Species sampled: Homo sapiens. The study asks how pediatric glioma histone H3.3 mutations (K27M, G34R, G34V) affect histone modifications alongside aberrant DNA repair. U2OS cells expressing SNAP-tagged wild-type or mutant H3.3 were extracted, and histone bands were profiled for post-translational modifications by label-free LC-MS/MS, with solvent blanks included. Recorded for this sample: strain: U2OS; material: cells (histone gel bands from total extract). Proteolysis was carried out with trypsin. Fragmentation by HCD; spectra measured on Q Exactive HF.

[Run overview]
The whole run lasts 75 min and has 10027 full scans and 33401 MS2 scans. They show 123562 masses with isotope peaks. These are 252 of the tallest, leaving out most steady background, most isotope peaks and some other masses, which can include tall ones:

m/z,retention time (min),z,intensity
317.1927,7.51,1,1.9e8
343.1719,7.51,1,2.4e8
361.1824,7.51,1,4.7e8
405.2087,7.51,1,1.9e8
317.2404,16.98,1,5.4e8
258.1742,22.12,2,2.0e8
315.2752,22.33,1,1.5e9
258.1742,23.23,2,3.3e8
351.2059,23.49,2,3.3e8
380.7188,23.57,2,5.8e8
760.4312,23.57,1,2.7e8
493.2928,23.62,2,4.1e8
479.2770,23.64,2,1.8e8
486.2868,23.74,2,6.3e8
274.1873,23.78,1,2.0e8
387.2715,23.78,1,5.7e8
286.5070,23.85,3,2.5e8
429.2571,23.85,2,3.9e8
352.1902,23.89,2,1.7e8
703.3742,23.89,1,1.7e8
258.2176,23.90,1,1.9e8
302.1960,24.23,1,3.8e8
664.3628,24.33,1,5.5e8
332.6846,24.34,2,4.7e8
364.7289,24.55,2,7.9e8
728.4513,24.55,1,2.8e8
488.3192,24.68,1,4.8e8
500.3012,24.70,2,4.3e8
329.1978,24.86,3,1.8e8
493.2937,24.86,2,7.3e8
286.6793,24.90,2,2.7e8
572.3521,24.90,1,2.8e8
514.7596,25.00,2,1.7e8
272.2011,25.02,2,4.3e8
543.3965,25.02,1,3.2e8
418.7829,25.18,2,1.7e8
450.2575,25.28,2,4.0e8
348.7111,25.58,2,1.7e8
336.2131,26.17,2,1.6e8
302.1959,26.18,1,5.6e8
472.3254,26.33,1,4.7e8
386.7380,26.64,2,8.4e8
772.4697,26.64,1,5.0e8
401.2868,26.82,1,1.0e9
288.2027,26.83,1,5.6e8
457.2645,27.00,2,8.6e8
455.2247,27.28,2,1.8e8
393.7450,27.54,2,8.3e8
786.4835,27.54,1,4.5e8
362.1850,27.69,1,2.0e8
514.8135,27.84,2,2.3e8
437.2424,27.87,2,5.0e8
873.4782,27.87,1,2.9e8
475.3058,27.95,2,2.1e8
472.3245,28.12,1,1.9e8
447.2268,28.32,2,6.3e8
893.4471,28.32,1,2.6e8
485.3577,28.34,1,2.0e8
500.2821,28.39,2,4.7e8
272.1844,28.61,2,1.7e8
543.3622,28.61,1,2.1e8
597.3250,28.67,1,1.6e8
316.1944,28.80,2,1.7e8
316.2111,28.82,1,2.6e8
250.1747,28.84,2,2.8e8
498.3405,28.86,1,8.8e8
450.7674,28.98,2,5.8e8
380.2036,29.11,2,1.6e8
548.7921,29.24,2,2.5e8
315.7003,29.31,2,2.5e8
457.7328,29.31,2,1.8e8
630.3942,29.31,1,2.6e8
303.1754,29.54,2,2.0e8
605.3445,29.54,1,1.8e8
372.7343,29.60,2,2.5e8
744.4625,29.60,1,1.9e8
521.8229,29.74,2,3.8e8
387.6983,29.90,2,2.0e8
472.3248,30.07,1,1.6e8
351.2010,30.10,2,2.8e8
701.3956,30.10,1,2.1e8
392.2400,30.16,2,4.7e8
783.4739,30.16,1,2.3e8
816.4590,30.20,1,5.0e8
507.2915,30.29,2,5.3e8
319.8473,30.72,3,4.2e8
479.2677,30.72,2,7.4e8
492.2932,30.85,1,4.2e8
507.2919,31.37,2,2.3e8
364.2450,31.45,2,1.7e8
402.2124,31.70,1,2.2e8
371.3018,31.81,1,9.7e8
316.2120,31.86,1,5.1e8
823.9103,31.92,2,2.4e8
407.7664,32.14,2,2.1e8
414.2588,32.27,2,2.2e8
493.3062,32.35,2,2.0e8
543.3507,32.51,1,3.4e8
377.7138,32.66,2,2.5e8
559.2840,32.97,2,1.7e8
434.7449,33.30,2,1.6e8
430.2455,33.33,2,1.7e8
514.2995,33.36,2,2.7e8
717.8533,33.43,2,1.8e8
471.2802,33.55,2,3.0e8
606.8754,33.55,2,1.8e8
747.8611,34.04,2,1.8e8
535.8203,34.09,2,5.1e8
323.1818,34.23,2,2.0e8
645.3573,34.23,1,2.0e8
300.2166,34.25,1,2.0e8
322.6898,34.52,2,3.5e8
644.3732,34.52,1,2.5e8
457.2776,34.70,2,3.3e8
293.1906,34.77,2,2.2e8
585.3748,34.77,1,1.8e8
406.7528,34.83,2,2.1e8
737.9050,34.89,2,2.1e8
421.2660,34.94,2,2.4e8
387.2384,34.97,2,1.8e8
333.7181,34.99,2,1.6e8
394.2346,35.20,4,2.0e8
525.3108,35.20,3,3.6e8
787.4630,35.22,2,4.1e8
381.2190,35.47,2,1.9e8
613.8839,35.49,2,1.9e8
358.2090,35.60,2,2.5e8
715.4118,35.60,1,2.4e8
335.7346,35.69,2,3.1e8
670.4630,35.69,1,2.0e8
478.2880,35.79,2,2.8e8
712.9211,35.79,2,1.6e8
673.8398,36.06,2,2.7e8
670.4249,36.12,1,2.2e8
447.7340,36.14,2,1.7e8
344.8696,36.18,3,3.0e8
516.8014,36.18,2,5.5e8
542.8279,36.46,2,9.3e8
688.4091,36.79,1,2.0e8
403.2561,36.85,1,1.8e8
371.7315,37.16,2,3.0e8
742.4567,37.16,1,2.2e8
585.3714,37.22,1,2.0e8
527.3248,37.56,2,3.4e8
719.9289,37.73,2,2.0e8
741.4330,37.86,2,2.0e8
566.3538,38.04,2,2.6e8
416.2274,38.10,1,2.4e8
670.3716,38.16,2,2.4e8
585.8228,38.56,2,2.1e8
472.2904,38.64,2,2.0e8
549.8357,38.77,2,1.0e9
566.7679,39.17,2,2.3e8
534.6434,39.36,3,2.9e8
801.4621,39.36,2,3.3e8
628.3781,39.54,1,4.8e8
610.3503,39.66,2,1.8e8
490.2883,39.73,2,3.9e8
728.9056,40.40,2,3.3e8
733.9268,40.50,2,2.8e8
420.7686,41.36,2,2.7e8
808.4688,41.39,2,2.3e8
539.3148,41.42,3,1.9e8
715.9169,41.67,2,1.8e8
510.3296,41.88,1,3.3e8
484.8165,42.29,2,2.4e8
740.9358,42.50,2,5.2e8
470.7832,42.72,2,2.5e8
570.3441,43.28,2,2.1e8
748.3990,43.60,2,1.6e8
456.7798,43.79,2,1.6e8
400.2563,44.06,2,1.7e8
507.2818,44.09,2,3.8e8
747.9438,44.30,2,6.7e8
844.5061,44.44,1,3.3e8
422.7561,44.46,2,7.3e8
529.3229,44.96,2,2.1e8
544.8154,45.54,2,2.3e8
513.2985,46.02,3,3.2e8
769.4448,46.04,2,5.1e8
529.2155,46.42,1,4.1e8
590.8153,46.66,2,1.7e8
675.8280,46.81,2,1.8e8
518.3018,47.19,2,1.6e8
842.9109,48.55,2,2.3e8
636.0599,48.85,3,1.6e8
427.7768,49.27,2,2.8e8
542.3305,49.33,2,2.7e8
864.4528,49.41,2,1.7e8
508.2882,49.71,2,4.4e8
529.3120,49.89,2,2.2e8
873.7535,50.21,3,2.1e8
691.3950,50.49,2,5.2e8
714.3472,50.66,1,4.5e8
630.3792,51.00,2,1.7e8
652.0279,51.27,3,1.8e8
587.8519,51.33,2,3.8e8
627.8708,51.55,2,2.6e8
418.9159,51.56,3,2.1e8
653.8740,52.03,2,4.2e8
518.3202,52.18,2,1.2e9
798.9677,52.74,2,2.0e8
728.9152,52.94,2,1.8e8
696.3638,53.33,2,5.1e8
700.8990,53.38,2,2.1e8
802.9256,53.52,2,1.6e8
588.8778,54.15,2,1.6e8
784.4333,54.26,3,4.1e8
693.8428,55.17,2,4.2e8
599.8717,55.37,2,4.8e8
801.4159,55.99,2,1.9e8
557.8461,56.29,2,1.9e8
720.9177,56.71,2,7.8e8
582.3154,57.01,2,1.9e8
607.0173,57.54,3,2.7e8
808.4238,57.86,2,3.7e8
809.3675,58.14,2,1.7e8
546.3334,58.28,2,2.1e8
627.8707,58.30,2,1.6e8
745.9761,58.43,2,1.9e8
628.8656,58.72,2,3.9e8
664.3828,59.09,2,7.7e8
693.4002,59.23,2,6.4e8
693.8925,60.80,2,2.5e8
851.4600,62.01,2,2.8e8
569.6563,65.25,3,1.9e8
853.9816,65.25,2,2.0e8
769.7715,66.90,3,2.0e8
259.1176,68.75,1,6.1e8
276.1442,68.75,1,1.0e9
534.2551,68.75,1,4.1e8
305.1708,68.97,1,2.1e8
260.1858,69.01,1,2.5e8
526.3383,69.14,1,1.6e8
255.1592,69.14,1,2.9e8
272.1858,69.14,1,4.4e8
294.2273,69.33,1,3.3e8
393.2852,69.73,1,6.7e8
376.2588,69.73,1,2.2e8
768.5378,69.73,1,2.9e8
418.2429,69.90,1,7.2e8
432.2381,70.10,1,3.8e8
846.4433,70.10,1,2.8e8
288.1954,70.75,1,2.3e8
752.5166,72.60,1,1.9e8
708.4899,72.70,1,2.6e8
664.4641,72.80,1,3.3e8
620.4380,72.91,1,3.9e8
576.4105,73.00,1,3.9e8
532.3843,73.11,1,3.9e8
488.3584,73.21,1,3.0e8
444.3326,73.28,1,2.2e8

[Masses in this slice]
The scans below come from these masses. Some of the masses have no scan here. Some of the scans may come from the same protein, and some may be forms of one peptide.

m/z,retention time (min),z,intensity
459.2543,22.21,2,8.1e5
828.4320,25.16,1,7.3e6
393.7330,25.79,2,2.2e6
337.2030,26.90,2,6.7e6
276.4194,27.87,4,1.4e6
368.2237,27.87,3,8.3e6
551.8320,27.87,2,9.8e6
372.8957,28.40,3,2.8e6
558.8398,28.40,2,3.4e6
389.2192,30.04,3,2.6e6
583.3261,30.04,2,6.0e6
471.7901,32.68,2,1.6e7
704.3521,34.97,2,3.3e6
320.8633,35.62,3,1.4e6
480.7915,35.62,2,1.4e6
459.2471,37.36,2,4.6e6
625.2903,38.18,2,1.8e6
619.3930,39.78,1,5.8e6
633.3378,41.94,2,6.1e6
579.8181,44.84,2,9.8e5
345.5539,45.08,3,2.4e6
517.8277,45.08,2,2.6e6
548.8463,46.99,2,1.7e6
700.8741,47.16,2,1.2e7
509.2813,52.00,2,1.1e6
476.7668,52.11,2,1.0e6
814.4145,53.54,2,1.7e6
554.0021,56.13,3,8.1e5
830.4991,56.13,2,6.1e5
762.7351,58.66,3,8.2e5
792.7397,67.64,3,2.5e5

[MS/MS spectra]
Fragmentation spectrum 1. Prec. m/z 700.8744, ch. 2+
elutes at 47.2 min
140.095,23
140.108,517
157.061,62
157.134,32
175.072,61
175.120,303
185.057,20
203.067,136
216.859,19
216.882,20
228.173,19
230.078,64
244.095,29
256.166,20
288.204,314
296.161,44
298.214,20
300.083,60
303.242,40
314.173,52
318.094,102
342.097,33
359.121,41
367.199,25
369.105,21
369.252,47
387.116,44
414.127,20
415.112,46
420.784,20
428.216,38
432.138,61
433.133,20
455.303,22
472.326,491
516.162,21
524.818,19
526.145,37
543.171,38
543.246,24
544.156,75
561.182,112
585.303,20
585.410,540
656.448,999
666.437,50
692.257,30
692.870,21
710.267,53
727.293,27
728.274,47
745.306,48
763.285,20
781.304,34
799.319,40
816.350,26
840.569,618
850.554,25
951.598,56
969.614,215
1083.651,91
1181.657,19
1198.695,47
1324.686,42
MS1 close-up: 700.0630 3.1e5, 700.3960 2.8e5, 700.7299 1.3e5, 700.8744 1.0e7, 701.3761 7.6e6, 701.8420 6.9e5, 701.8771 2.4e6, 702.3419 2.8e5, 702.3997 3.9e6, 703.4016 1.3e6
Call: SDDNEK(prop)ALK(prop)IR
Match probability: 0.90
Protein: Adenylate kinase 2, mitochondrial (AK2, P54819)
Fragment matches: a2+ 175.072, y1+ 175.120, b2-H2O+ 185.057, b2+ 203.067, internal K(prop)A-CO 228.173, internal DN 230.078, internal NE 244.095, internal K(prop)A 256.166, y2+ 288.204, internal EK(prop)-H2O 296.161, internal LK(prop) 298.214, b3-H2O+ 300.083, internal EK(prop) 314.173, b3+ 318.094, internal DNE 359.121, internal K(prop)AL 369.252, b4-H2O+ 414.127, b4-NH3+ 415.112, internal NEK(prop) 428.216, b4+ 432.138, y3-NH3+ 455.303, y3+ 472.326, b5-H2O+ 543.171, internal DNEK(prop) 543.246, b5-NH3+ 544.156, b5+ 561.182, y4+ 585.410, y5+ 656.448, b6-H2O+ 727.293, b6-NH3+ 728.274, b6+ 745.306, b7-NH3+ 799.319, y6+ 840.569, y7-H2O+ 951.598, y7+ 969.614, y8+ 1083.651, y9-NH3+ 1181.657

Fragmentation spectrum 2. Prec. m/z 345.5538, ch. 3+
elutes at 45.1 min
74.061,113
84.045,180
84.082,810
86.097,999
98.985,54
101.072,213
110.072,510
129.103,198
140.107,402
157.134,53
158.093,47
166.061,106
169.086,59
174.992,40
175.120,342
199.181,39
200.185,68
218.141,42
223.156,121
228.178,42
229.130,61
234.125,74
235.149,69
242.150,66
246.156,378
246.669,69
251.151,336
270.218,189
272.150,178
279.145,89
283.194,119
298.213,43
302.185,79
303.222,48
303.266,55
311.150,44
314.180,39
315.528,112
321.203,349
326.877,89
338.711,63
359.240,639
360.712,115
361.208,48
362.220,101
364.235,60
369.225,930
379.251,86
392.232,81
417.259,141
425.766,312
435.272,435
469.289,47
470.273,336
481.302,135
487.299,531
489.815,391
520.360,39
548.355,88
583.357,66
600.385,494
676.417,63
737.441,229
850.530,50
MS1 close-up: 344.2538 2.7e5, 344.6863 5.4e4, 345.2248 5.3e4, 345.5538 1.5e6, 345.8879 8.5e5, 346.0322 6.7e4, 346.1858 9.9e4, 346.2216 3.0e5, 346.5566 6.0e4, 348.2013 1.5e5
Call: K(prop)IHLQIAR
Match probability: 0.55
Lower-ranked matches: (prop)-KIHLQIAR 0.30
Protein: DNA-directed RNA polymerase II subunit GRINL1A, isoforms 4/5 (POLR2M, Q6EEV4)
Fragment matches (first sequence): immonium Q-NH3 84.045, immonium L/I 86.097, immonium Q 101.072, immonium H 110.072, a1+ 157.134, y1-NH3+ 158.093, y1+ 175.120, b3++ 218.141, internal IH-CO 223.156, y2-NH3+ 229.130, internal LQ 242.150, y2+ 246.156, internal IH 251.151, a2+ 270.218, b2+ 298.213, b5++ 338.711, y3+ 359.240, y6-NH3++ 360.712, internal IHL 364.235, y6++ 369.225, b3-H2O+ 417.259, y7++ 425.766, b3+ 435.272, y4-H2O+ 469.289, y4-NH3+ 470.273, y4+ 487.299, a4+ 520.360, b4+ 548.355, y5-NH3+ 583.357, y5+ 600.385, b5+ 676.417, y6+ 737.441, y7+ 850.530

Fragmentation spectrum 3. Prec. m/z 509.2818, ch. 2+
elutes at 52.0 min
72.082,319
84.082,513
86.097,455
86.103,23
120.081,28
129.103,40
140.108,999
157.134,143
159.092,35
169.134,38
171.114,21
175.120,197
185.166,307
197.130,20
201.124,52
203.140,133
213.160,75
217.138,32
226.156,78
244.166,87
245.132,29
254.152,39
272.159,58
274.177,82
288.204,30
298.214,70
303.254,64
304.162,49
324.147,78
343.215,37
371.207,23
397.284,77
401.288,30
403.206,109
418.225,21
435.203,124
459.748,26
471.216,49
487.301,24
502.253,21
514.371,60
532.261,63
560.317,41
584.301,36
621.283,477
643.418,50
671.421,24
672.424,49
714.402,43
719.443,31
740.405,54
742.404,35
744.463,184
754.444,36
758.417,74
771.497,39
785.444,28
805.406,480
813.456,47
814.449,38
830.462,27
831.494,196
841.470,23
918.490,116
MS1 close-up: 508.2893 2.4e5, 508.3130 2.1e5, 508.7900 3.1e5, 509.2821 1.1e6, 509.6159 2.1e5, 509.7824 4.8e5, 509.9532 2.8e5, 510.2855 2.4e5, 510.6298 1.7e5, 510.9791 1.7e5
Call: VLK(prop)WMER
Match probability: 0.90
Protein: Alanyl-tRNA editing protein Aarsd1 (AARSD1, Q9BTE6)
Fragment matches: immonium V 72.082, immonium L/I 86.097, immonium W 159.092, y1+ 175.120, a2+ 185.166, b2+ 213.160, internal LK(prop) 298.214, y2+ 304.162, internal K(prop)W-CO 343.215, internal K(prop)W 371.207, b3+ 397.284, y5++ 403.206, y3+ 435.203, y6++ 459.748, internal K(prop)WM 502.253, y4+ 621.283, b5+ 714.402, y5+ 805.406, y6+ 918.490

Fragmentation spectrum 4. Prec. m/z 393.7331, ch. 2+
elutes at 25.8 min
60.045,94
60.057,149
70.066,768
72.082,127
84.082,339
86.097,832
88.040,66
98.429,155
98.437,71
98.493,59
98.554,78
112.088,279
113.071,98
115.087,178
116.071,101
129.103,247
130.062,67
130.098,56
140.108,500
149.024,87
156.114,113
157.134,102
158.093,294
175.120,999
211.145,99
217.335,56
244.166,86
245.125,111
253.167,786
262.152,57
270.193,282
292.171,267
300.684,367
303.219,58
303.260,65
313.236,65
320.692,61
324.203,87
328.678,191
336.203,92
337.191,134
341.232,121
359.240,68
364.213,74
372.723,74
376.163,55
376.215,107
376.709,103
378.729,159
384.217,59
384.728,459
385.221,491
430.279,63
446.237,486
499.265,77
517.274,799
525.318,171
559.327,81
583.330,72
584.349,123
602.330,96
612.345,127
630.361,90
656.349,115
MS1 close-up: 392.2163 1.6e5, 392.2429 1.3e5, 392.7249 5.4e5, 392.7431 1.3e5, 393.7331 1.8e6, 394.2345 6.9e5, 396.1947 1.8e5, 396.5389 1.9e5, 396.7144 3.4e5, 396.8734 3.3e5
Call: LRAPSSR
Match probability: 0.75
Protein: DNA-directed RNA polymerase II subunit GRINL1A, isoforms 4/5 (POLR2M, Q6EEV4), if the peptide is right
Fragment matches: immonium S 60.045, immonium P 70.066, immonium L/I 86.097, immonium R-NH3 112.088, y1-NH3+ 158.093, y1+ 175.120, y2-NH3+ 245.125, b2-NH3+ 253.167, y2+ 262.152, b2+ 270.193, a3+ 313.236, b3-NH3+ 324.203, y6-NH3++ 328.678, y6++ 337.191, b3+ 341.232, precursor-H2O++ 384.728, precursor-NH3++ 385.221, y4+ 446.237, y5-H2O+ 499.265, y5+ 517.274, b5+ 525.318, b6+ 612.345, y6-NH3+ 656.349

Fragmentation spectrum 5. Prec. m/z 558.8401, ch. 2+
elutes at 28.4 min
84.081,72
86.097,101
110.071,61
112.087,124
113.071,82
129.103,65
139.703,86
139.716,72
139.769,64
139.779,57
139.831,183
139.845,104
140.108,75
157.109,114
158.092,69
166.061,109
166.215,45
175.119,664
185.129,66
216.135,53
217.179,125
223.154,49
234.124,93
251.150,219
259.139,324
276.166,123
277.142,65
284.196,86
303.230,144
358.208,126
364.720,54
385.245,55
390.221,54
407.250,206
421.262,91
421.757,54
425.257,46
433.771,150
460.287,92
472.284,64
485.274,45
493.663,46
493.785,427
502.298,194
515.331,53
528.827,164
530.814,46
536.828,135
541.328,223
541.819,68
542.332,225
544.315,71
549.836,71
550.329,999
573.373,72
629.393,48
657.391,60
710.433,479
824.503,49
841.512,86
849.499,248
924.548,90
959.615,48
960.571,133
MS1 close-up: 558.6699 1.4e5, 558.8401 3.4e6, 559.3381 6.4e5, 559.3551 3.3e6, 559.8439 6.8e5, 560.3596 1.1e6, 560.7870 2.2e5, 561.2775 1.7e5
Call: IHRHLK(prop)TR
Match probability: 0.90
Protein: Histone H2A.V (H2AZ2, Q71UI9)
Fragment matches: immonium L/I 86.097, immonium H 110.071, immonium R-NH3 112.087, y1-H2O+ 157.109, y1-NH3+ 158.092, y1+ 175.119, a2+ 223.154, b2+ 251.150, y2-NH3+ 259.139, y2+ 276.166, b3-NH3+ 390.221, b3+ 407.250, b6++ 421.262, y6-NH3++ 425.257, y6++ 433.771, y3+ 460.287, y7-NH3++ 493.785, y7++ 502.298, b4+ 544.315, precursor-H2O++ 549.836, precursor-NH3++ 550.329, y4+ 573.373, b5+ 657.391, y5+ 710.433, b6+ 841.512, y6-NH3+ 849.499, b7-H2O+ 924.548

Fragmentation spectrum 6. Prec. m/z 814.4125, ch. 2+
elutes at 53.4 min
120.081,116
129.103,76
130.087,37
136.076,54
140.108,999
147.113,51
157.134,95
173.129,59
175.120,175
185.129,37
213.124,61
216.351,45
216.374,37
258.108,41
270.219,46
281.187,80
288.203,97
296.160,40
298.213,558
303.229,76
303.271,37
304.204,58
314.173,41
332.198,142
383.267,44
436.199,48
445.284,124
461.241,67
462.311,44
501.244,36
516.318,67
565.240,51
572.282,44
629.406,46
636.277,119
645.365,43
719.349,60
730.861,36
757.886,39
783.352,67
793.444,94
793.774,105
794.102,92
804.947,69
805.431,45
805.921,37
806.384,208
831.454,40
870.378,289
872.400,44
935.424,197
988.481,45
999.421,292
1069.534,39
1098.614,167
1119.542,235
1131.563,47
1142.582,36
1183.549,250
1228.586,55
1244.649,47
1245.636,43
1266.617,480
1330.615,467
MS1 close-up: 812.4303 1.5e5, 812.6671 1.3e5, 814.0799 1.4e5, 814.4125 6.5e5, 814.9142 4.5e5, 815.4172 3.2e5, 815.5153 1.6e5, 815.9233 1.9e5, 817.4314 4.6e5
Call: IK(prop)FK(prop)ESFAEM(ox)NR
Match probability: 0.90
Protein: Cytochrome c oxidase subunit 4 isoform 1, mitochondrial (COX4I1, P13073)
Fragment matches: immonium F 120.081, y1+ 175.120, a2+ 270.219, b2-NH3+ 281.187, b2+ 298.213, y3+ 436.199, b3+ 445.284, internal FK(prop)E 461.241, y4-CH4SO+ 501.244, internal K(prop)FK(prop) 516.318, y4+ 565.240, y5-CH4SO+ 572.282, b4+ 629.406, y5+ 636.277, internal K(prop)FK(prop)E 645.365, y6-CH4SO+ 719.349, y6+ 783.352, y7-CH4SO+ 806.384, y7+ 870.378, y8-CH4SO+ 935.424, y8+ 999.421, y9-CH4SO+ 1119.542, y9+ 1183.549, y10-CH4SO+ 1266.617, y10+ 1330.615

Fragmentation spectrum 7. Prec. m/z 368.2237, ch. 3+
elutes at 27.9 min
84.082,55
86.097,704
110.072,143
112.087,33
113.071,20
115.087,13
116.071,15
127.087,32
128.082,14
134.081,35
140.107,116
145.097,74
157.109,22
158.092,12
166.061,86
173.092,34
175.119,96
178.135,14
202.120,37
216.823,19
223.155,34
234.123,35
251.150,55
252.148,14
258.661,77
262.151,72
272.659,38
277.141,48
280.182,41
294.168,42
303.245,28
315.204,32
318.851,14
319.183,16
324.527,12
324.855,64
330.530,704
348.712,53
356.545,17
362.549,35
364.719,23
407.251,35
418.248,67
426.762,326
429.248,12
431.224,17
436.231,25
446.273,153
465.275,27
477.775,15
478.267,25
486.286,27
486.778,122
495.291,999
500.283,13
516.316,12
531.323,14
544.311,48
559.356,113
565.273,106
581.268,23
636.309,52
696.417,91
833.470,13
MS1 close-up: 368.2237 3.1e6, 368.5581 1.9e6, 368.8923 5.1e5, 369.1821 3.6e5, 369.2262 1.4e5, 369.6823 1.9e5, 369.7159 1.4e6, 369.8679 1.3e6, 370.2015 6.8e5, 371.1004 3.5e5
Call: IHRHLK(prop)SR
Match probability: 0.90
Protein: Histone H2A.Z (H2AZ1, P0C0S5)
Fragment matches: immonium L/I 86.097, immonium H 110.072, immonium R-NH3 112.087, y1-H2O+ 157.109, y1-NH3+ 158.092, y1+ 175.119, a2+ 223.155, b2+ 251.150, y2+ 262.151, b4++ 272.659, y4++ 280.182, internal HR 294.168, y7+++ 330.530, y5++ 348.712, precursor-NH3+++ 362.549, b3+ 407.251, y6-NH3++ 418.248, y6++ 426.762, y3-NH3+ 429.248, internal HRH 431.224, y3+ 446.273, y7-H2O++ 486.286, y7-NH3++ 486.778, y7++ 495.291, a4+ 516.316, b4+ 544.311, y4+ 559.356, y5+ 696.417

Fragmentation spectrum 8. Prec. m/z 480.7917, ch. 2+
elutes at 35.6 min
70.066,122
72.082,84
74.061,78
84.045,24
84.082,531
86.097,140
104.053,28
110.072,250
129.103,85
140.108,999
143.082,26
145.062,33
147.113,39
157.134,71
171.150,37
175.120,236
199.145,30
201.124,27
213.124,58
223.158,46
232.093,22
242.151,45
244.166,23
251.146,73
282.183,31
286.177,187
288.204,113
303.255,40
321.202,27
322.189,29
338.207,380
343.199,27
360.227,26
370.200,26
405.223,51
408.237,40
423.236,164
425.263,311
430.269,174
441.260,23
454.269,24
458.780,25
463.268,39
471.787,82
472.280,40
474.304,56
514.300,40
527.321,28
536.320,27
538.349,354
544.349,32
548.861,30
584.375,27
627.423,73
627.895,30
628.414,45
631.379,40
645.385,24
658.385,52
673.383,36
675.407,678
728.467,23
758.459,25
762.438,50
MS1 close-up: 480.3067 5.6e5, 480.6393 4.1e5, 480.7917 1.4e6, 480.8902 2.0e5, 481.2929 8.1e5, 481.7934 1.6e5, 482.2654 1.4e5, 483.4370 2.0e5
Call: TK(prop)HLHLR
Match probability: 0.90
Protein: Leukotriene A-4 hydrolase (LTA4H, P09960)
Fragment matches: a1+ 74.061, immonium L/I 86.097, immonium H 110.072, y1+ 175.120, b2+ 286.177, y2+ 288.204, internal K(prop)H 322.189, y5++ 338.207, b3-H2O+ 405.223, y3-NH3+ 408.237, b3+ 423.236, y3+ 425.263, y6++ 430.269, precursor-H2O++ 471.787, precursor-NH3++ 472.280, b4+ 536.320, y4+ 538.349, a5+ 645.385, y5-NH3+ 658.385, b5+ 673.383, y5+ 675.407

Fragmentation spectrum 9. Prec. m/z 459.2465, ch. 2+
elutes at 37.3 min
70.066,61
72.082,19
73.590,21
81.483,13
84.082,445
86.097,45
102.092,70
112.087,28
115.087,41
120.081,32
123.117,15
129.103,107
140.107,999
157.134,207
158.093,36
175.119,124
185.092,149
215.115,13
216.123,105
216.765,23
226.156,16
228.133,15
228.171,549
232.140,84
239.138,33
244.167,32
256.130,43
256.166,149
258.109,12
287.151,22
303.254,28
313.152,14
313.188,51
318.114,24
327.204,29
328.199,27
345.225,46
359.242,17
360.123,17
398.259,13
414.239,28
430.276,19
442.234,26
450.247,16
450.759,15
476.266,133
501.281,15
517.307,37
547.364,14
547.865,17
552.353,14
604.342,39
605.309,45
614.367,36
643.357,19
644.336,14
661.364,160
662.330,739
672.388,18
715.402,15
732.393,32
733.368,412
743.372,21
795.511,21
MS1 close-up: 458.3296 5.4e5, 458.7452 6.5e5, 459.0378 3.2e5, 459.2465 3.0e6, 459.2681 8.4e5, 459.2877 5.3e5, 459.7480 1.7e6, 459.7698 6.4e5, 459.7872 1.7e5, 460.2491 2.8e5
Call: K(prop)AGEMLGR
Match probability: 0.80
Lower-ranked matches: (prop)-KAGEMLGR 0.10
Protein: N-acetyl-D-glucosamine kinase (NAGK, Q9UJ70)
Fragment matches (first sequence): immonium L/I 86.097, immonium R-NH3 112.087, a1+ 157.134, y1-NH3+ 158.093, y1+ 175.119, y2-NH3+ 215.115, a2+ 228.171, y2+ 232.140, b2-NH3+ 239.138, b2+ 256.166, internal AGE 258.109, b3+ 313.188, internal GEM 318.114, y3-NH3+ 328.199, y3+ 345.225, b4+ 442.234, precursor-H2O++ 450.247, y4+ 476.266, y5+ 605.309, y6+ 662.330, y7+ 733.368, b7+ 743.372

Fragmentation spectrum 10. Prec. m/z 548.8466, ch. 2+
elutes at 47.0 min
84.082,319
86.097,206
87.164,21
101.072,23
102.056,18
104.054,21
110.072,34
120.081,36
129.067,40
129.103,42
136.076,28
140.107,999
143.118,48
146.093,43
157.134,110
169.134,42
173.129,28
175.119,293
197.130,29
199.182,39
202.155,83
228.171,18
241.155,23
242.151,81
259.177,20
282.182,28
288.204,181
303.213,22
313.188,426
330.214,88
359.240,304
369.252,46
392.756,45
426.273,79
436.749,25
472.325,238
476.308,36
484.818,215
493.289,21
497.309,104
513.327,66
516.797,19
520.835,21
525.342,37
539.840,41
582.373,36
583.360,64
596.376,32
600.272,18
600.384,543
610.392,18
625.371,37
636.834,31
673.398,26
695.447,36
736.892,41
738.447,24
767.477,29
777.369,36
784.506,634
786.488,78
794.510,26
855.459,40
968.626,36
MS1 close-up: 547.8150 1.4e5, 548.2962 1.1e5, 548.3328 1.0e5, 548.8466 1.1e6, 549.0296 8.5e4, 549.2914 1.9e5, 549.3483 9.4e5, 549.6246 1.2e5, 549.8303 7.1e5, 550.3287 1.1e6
Call: AGK(prop)K(prop)QLALR
Match probability: 0.90
Protein: Charged multivesicular body protein 7 (CHMP7, Q8WUX9)
Fragment matches: immonium L/I 86.097, a2+ 101.072, b2+ 129.067, y1+ 175.119, internal GK(prop) 242.151, y2+ 288.204, b3+ 313.188, y3+ 359.240, internal K(prop)K(prop) 369.252, y6++ 392.756, internal GK(prop)K(prop) 426.273, y4+ 472.325, y7-NH3++ 476.308, y7++ 484.818, b4+ 497.309, y8++ 513.327, precursor-H2O++ 539.840, y5-NH3+ 583.360, y5+ 600.384, internal K(prop)K(prop)QL 610.392, b5+ 625.371, b6+ 738.447, y6-NH3+ 767.477, y6+ 784.506, y7+ 968.626

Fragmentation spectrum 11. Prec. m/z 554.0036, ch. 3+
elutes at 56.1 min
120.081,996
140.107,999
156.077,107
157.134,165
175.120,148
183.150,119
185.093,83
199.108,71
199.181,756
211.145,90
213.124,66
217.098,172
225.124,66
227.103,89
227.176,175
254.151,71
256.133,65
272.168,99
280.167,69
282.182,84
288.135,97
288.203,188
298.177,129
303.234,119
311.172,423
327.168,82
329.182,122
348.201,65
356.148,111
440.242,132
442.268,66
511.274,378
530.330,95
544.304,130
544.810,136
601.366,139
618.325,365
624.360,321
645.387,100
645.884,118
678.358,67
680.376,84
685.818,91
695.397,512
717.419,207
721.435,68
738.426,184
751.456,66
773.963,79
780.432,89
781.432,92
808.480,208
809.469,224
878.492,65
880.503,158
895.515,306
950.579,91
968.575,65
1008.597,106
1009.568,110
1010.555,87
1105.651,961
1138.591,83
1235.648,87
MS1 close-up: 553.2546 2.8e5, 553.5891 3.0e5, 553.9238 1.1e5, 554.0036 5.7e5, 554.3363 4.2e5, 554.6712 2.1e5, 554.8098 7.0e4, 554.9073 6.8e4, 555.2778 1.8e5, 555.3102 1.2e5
Call: ILGSK(prop)PLSIALAQRH
Match probability: 0.90
Protein: Polyadenylate-binding protein 4-like (PABPC4L, P0CB38)
Fragment matches: y1+ 156.077, a2+ 199.181, b2+ 227.176, internal PLS-H2O 280.167, internal PLS 298.177, internal GSK(prop)-H2O 311.172, internal GSK(prop) 329.182, y6++ 348.201, y3+ 440.242, internal LGSK(prop) 442.268, y4+ 511.274, y10-NH3++ 544.810, y5+ 624.360, y11++ 645.387, y11++ iso1 645.884, y6+ 695.397, y13++ 717.419, y14++ 773.963, y7+ 808.480, y8-NH3+ 878.492, y8+ 895.515, y9+ 1008.597, y10+ 1105.651

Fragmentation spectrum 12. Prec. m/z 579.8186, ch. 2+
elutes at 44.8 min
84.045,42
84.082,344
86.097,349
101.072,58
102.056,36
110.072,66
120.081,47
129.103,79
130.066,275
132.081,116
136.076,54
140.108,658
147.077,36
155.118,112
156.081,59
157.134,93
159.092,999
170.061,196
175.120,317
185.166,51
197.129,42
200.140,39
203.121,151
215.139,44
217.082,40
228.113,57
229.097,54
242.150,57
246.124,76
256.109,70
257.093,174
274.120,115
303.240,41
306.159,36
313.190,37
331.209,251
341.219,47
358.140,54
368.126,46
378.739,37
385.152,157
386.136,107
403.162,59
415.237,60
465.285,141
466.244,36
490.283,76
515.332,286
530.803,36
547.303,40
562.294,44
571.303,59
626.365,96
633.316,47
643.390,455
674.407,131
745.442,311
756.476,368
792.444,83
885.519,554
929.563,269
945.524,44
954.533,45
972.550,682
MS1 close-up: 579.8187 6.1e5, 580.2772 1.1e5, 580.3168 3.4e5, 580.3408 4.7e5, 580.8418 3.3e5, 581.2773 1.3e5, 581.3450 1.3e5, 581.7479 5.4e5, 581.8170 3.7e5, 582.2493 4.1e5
Call: WSEIQK(prop)GVR
Match probability: 0.90
Protein: N-acylneuraminate cytidylyltransferase (CMAS, Q8NFW8)
Fragment matches: immonium E-H2O 84.045, immonium L/I 86.097, immonium Q 101.072, immonium E 102.056, immonium W 159.092, y1+ 175.120, internal SE 217.082, internal IQ 242.150, a2+ 246.124, b2-H2O+ 256.109, b2+ 274.120, internal QK(prop) 313.190, y3+ 331.209, internal K(prop)GV 341.219, y6++ 378.739, b3-H2O+ 385.152, b3+ 403.162, y4+ 515.332, precursor-NH3++ 571.303, y5-NH3+ 626.365, y5+ 643.390, y6+ 756.476, y7+ 885.519, y8-H2O+ 954.533, y8+ 972.550

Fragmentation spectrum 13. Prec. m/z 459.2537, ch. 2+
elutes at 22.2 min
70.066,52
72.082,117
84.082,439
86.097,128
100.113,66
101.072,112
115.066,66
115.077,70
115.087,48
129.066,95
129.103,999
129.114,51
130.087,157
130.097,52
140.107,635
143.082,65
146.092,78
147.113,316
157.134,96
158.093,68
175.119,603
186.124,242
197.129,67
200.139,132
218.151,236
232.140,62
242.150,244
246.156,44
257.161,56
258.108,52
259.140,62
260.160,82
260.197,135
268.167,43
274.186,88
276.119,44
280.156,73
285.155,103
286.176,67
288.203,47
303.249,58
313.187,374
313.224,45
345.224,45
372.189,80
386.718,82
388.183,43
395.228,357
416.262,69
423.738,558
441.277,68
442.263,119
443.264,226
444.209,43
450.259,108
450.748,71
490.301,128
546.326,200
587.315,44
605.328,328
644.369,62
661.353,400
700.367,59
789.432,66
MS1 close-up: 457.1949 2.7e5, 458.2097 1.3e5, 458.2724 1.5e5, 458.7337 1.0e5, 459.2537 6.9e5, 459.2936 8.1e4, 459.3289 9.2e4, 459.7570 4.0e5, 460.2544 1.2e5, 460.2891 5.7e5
Call: AGKDSGK(prop)AK
Match probability: 0.75
Lower-ranked matches: AGK(prop)DSGKAK 0.10
Protein: Histone H2A.Z (H2AZ1, P0C0S5) (or a close relative)
Fragment matches (first sequence): immonium K-NH3 84.082, a2+ 101.072, b2+ 129.066, y1-H2O+ 129.103, y1-NH3+ 130.087, y1+ 147.113, y2-H2O+ 200.139, y2+ 218.151, b3+ 257.161, internal GK(prop)A 313.187, b4+ 372.189, y7-NH3++ 386.718, internal GKDS 388.183, y7++ 395.228, y8++ 423.738, y4-NH3+ 442.263, internal DSGK(prop) 444.209, precursor-NH3++ 450.748, y5+ 546.326, y6+ 661.353, b7+ 700.367

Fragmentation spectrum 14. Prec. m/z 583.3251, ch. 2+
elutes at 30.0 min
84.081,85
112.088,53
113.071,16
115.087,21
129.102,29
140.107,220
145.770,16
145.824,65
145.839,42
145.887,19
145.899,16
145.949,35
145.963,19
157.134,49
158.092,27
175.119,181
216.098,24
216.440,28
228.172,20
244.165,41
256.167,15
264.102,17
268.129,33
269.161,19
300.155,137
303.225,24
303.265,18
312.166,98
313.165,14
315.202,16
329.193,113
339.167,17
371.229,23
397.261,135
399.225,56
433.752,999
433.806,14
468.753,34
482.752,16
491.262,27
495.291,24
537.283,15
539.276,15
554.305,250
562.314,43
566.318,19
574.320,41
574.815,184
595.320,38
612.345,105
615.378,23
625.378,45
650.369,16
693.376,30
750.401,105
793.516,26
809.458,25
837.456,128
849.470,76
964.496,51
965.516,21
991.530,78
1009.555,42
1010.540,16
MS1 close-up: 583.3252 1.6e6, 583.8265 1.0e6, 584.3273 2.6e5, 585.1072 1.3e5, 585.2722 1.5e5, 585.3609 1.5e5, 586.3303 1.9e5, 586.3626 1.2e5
Call: K(prop)DVGRPQPGR
Match probability: 0.90
Protein: Transgelin-2 (TAGLN2, P37802)
Fragment matches: immonium R-NH3 112.088, a1+ 157.134, y1-NH3+ 158.092, y1+ 175.119, b2+ 300.155, y3-NH3+ 312.166, y3+ 329.193, a3+ 371.229, b3+ 399.225, y8++ 433.752, y9-NH3++ 482.752, y9++ 491.262, y5-NH3+ 537.283, y5+ 554.305, precursor-H2O++ 574.320, precursor-NH3++ 574.815, b5-NH3+ 595.320, b5+ 612.345, y6-NH3+ 693.376, y7-NH3+ 750.401, a7+ 809.458, b7+ 837.456, y8-NH3+ 849.470, y9-NH3+ 964.496, b9+ 991.530

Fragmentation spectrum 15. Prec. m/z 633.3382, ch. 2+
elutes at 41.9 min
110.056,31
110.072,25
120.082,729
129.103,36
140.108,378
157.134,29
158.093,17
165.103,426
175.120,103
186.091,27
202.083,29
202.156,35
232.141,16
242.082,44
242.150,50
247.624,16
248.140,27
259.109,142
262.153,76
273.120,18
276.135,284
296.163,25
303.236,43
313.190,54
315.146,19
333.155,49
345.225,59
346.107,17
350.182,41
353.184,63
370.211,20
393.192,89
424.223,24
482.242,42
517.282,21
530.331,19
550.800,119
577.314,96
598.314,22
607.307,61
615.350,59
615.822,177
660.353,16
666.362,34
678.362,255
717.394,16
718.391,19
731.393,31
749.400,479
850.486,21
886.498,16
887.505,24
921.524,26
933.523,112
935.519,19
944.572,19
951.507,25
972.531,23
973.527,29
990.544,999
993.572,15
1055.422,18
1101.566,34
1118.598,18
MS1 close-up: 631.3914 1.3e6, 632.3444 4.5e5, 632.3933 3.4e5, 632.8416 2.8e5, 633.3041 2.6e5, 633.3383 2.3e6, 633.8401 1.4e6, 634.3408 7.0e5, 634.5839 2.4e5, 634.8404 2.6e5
Call: FQGK(prop)ATK(prop)MSR
Match probability: 0.90
Protein: Alanyl-tRNA editing protein Aarsd1 (AARSD1, Q9BTE6)
Fragment matches: immonium F 120.082, y1-NH3+ 158.093, y1+ 175.120, internal GK(prop) 242.150, a2+ 248.140, b2-NH3+ 259.109, y2+ 262.153, b2+ 276.135, internal GK(prop)A 313.190, b3-H2O+ 315.146, b3+ 333.155, internal QGK(prop) 370.211, y3+ 393.192, b4+ 517.282, y9-H2O++ 550.800, y4+ 577.314, y5-H2O+ 660.353, y5+ 678.362, y6-H2O+ 731.393, y6+ 749.400, y7+ 933.523, y8-H2O+ 972.531, y8+ 990.544, y9-NH3+ 1101.566, y9+ 1118.598

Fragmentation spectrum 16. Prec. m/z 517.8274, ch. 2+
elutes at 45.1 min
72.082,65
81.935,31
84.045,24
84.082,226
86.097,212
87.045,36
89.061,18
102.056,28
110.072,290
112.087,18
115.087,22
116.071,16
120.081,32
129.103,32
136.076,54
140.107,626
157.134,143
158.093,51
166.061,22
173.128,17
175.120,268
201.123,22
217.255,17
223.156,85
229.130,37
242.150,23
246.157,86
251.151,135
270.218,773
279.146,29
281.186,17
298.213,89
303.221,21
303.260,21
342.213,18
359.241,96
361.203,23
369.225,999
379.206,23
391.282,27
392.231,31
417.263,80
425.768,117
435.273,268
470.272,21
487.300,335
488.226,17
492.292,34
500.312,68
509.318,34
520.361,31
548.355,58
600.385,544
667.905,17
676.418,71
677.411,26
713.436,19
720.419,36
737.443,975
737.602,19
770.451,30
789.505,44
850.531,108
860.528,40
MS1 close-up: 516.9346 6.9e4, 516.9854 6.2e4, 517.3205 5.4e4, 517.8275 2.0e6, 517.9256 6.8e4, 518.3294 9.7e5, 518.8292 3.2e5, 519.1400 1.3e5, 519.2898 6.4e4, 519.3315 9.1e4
Call: K(prop)IHLQIAR
Match probability: 0.85
Lower-ranked matches: (prop)-KIHLQIAR 0.05
Protein: DNA-directed RNA polymerase II subunit GRINL1A, isoforms 4/5 (POLR2M, Q6EEV4)
Fragment matches (first sequence): immonium Q-NH3 84.045, immonium L/I 86.097, immonium H 110.072, immonium R-NH3 112.087, a1+ 157.134, y1-NH3+ 158.093, y1+ 175.120, internal IH-CO 223.156, y2-NH3+ 229.130, internal LQ 242.150, y2+ 246.157, internal IH 251.151, a2+ 270.218, b2-NH3+ 281.186, b2+ 298.213, y3-NH3+ 342.213, y3+ 359.241, y6++ 369.225, b3-H2O+ 417.263, y7++ 425.768, b3+ 435.273, y4-NH3+ 470.272, y4+ 487.300, internal IHLQ 492.292, precursor-NH3++ 509.318, a4+ 520.361, b4+ 548.355, y5+ 600.385, b5+ 676.418, y6-NH3+ 720.419, y6+ 737.443, b6+ 789.505, y7+ 850.531

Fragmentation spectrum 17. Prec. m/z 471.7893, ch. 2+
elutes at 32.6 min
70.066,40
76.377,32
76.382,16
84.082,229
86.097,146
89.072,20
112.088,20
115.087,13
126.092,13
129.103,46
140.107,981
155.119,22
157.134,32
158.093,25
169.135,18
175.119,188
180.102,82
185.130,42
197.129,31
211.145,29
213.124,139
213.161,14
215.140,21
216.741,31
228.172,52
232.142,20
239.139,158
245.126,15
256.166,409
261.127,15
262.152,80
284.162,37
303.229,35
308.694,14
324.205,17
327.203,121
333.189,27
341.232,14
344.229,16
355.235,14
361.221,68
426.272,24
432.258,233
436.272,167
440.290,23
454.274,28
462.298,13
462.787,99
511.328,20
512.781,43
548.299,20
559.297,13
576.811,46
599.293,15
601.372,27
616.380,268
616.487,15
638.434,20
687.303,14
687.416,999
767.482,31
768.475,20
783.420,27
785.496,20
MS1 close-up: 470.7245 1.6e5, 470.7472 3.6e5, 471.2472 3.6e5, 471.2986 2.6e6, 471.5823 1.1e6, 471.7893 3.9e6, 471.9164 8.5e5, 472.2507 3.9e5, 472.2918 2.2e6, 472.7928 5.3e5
Call: AK(prop)AK(prop)AVSR
Match probability: 0.90
Protein: Histone H2A.V (H2AZ2, Q71UI9)
Fragment matches: immonium R-NH3 112.088, y1-NH3+ 158.093, y1+ 175.119, a2+ 228.172, b2-NH3+ 239.139, y2-NH3+ 245.126, b2+ 256.166, y2+ 262.152, y5++ 308.694, b3+ 327.203, internal K(prop)AV 355.235, y3+ 361.221, internal AK(prop)AV 426.272, y4+ 432.258, y7++ 436.272, internal K(prop)AK(prop) 440.290, precursor-H2O++ 462.787, b4+ 511.328, y5+ 616.380, y6+ 687.416

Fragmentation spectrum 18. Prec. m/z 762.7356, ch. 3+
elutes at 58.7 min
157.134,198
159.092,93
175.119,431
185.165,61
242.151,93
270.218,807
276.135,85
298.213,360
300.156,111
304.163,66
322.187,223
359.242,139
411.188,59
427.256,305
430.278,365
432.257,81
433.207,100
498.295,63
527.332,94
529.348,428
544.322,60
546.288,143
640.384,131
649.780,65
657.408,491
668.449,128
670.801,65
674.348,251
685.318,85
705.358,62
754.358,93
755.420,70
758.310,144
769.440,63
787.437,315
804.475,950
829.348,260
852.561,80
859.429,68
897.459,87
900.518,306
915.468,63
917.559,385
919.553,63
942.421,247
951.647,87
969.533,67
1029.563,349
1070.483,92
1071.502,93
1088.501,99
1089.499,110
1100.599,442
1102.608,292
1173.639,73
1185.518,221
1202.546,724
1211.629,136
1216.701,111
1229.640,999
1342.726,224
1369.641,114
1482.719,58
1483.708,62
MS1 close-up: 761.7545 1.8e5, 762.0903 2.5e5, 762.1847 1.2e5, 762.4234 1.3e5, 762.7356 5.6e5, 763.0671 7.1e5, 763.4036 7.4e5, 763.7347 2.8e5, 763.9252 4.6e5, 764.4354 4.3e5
Call: YEQEHAAIQDK(prop)LFQVAK(prop)R
Match probability: 0.90
Protein: MICOS complex subunit MIC25 (CHCHD6, Q9BRQ6)
Fragment matches: y1+ 175.119, y2+ 359.242, y3+ 430.278, y4+ 529.348, y5-NH3+ 640.384, y5+ 657.408, b11++ 685.318, b6+ 758.310, y6-NH3+ 787.437, y6+ 804.475, b7+ 829.348, y7-NH3+ 900.518, y7+ 917.559, b8+ 942.421, b9+ 1070.483, b10+ 1185.518, y9+ 1216.701, b11+ 1369.641, b12+ 1482.719

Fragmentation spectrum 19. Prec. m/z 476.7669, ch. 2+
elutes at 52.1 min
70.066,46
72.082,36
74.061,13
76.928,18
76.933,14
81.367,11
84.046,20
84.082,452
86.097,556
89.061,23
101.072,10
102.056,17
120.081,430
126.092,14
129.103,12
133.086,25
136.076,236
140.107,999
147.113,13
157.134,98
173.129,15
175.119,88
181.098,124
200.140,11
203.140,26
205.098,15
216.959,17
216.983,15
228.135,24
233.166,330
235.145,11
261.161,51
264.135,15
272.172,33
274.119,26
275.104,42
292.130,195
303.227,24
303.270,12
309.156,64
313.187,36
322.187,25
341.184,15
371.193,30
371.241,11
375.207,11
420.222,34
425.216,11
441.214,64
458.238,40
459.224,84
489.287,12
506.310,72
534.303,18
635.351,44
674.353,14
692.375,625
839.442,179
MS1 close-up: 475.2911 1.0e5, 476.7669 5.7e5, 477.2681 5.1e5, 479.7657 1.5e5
Call: LFGEK(prop)FR
Match probability: 0.90
Protein: Leukotriene A-4 hydrolase (LTA4H, P09960)
Fragment matches: immonium E-H2O 84.046, immonium L/I 86.097, immonium E 102.056, immonium F 120.081, y1+ 175.119, internal FG 205.098, a2+ 233.166, b2+ 261.161, y2+ 322.187, internal GEK(prop) 371.193, y6++ 420.222, y3-NH3+ 489.287, y3+ 506.310, y4+ 635.351, y5+ 692.375, y6+ 839.442

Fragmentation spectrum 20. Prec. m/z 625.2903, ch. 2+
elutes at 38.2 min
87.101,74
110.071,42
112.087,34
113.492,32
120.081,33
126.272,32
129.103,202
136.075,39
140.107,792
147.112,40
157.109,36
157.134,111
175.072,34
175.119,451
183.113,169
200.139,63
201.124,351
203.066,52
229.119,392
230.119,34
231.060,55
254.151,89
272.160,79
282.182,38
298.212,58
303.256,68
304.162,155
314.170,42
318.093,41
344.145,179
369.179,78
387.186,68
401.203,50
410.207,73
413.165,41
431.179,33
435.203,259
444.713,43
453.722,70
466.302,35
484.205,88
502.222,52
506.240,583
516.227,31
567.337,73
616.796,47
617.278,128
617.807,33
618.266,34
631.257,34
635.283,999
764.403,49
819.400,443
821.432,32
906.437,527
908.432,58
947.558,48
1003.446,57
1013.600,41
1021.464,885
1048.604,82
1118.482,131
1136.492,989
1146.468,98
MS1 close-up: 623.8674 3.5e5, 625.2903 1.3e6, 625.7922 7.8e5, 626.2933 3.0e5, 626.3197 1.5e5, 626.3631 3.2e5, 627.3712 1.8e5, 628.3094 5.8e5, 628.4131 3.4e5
Call: IDDSK(prop)EAMER
Match probability: 0.90
Protein: Transformer-2 protein homolog alpha (TRA2A, Q13595)
Fragment matches: immonium R-NH3 112.087, y1-H2O+ 157.109, internal DS-CO 175.072, y1+ 175.119, a2+ 201.124, internal DS 203.066, b2+ 229.119, internal DD 231.060, internal SK(prop)-H2O 254.151, internal SK(prop) 272.160, y2+ 304.162, internal K(prop)E 314.170, internal DDS 318.093, b3+ 344.145, internal DSK(prop)-H2O 369.179, internal DSK(prop) 387.186, y6-H2O++ 401.203, y6++ 410.207, b4-H2O+ 413.165, b4+ 431.179, y3+ 435.203, y7-H2O++ 444.713, y7++ 453.722, y4+ 506.240, internal DSK(prop)E 516.227, y5-H2O+ 617.278, y5+ 635.283, y6+ 819.400, y7+ 906.437, y8-H2O+ 1003.446, y8+ 1021.464, y9-H2O+ 1118.482, y9+ 1136.492

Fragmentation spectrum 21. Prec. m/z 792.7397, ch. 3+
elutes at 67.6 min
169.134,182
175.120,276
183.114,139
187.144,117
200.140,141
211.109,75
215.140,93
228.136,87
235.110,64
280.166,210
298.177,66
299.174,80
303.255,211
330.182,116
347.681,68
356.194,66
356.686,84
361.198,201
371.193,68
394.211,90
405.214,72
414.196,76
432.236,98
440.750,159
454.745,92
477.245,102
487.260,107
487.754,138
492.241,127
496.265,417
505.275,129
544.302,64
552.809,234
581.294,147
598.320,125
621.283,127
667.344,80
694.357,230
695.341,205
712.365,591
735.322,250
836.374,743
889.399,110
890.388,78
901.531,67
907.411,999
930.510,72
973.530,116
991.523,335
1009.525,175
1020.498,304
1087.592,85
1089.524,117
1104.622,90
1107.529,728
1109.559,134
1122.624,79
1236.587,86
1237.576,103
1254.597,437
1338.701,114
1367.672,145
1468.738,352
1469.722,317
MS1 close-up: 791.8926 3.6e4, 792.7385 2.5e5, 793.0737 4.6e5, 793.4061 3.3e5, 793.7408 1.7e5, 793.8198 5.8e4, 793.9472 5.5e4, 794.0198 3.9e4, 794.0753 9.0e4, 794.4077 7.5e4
Call: QVEGK(prop)NPVTIFSLATNEMWR
Match probability: 0.90
Protein: Single-stranded DNA-binding protein, mitochondrial (SSBP1, Q04837)
Fragment matches: y1+ 175.120, internal TI-CO 187.144, a2+ 200.140, b2-NH3+ 211.109, internal TI 215.140, b2+ 228.136, internal FS 235.110, internal PVT-H2O 280.166, internal PVT 298.177, internal K(prop)N 299.174, b6-H2O++ 347.681, internal GK(prop)N 356.194, b6++ 356.686, y2+ 361.198, internal EGK(prop) 371.193, b7++ 405.214, b4+ 414.196, b8++ 454.745, y3+ 492.241, b9-H2O++ 496.265, b9++ 505.275, b10-H2O++ 552.809, b5-NH3+ 581.294, b5+ 598.320, y4+ 621.283, b6-H2O+ 694.357, b6-NH3+ 695.341, b6+ 712.365, y5+ 735.322, y6+ 836.374, y7-H2O+ 889.399, y7-NH3+ 890.388, y7+ 907.411, b9-H2O+ 991.523, b9+ 1009.525, y8+ 1020.498, y9-H2O+ 1089.524, b10-H2O+ 1104.622, y9+ 1107.529, b10+ 1122.624, y10-H2O+ 1236.587, y10-NH3+ 1237.576, y10+ 1254.597, b12-H2O+ 1338.701, y11+ 1367.672, y12+ 1468.738

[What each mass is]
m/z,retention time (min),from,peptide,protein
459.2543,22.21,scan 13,AGKDSGK(prop)AK (site uncertain),H2AZ1 (or a close relative)
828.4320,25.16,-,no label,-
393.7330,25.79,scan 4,LRAPSSR (uncertain),"POLR2M, if the peptide is right"
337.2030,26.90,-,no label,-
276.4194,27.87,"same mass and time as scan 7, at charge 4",IHRHLK(prop)SR,H2AZ1
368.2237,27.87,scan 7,IHRHLK(prop)SR,H2AZ1
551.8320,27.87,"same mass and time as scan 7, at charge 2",IHRHLK(prop)SR,H2AZ1
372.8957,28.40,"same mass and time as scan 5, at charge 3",IHRHLK(prop)TR,H2AZ2
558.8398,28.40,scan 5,IHRHLK(prop)TR,H2AZ2
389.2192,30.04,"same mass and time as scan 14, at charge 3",K(prop)DVGRPQPGR,TAGLN2
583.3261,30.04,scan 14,K(prop)DVGRPQPGR,TAGLN2
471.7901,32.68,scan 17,AK(prop)AK(prop)AVSR,H2AZ2
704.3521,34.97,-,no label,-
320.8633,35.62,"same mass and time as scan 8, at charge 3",TK(prop)HLHLR,LTA4H
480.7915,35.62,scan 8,TK(prop)HLHLR,LTA4H
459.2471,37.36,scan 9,K(prop)AGEMLGR (site uncertain),NAGK
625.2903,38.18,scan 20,IDDSK(prop)EAMER,TRA2A
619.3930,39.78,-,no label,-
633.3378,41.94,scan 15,FQGK(prop)ATK(prop)MSR,AARSD1
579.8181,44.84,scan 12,WSEIQK(prop)GVR,CMAS
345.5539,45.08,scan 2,K(prop)IHLQIAR (site uncertain),POLR2M
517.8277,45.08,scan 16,K(prop)IHLQIAR (site uncertain),POLR2M
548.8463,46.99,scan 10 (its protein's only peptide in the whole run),AGK(prop)K(prop)QLALR,CHMP7 (rests on one peptide)
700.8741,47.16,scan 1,SDDNEK(prop)ALK(prop)IR,AK2
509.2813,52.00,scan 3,VLK(prop)WMER,AARSD1
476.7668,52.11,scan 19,LFGEK(prop)FR,LTA4H
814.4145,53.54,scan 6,IK(prop)FK(prop)ESFAEM(ox)NR,COX4I1
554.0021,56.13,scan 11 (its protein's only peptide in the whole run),ILGSK(prop)PLSIALAQRH,PABPC4L (rests on one peptide)
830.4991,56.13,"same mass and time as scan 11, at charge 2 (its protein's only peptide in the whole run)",ILGSK(prop)PLSIALAQRH,PABPC4L (rests on one peptide)
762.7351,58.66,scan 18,YEQEHAAIQDK(prop)LFQVAK(prop)R,CHCHD6
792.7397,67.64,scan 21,QVEGK(prop)NPVTIFSLATNEMWR,SSBP1

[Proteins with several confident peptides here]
- Scans 3 and 15: 2 peptides of Alanyl-tRNA editing protein Aarsd1 (AARSD1, Q9BTE6). These scans cover residues 246-252 and 384-393 of its 412 residues.
- Scans 5 and 17: 2 peptides of Histone H2A.V (H2AZ2, Q71UI9). These scans cover residues 13-20 and 33-40 of its 128 residues.
- Scans 7 and 13: 2 peptides of Histone H2A.Z (H2AZ1, P0C0S5). These scans cover residues 6-14 and 33-40 of its 128 residues. 1 of the peptides could also come from a close relative.
- Scans 8 and 19: 2 peptides of Leukotriene A-4 hydrolase (LTA4H, P09960). These scans cover residues 19-25 and 333-339 of its 611 residues.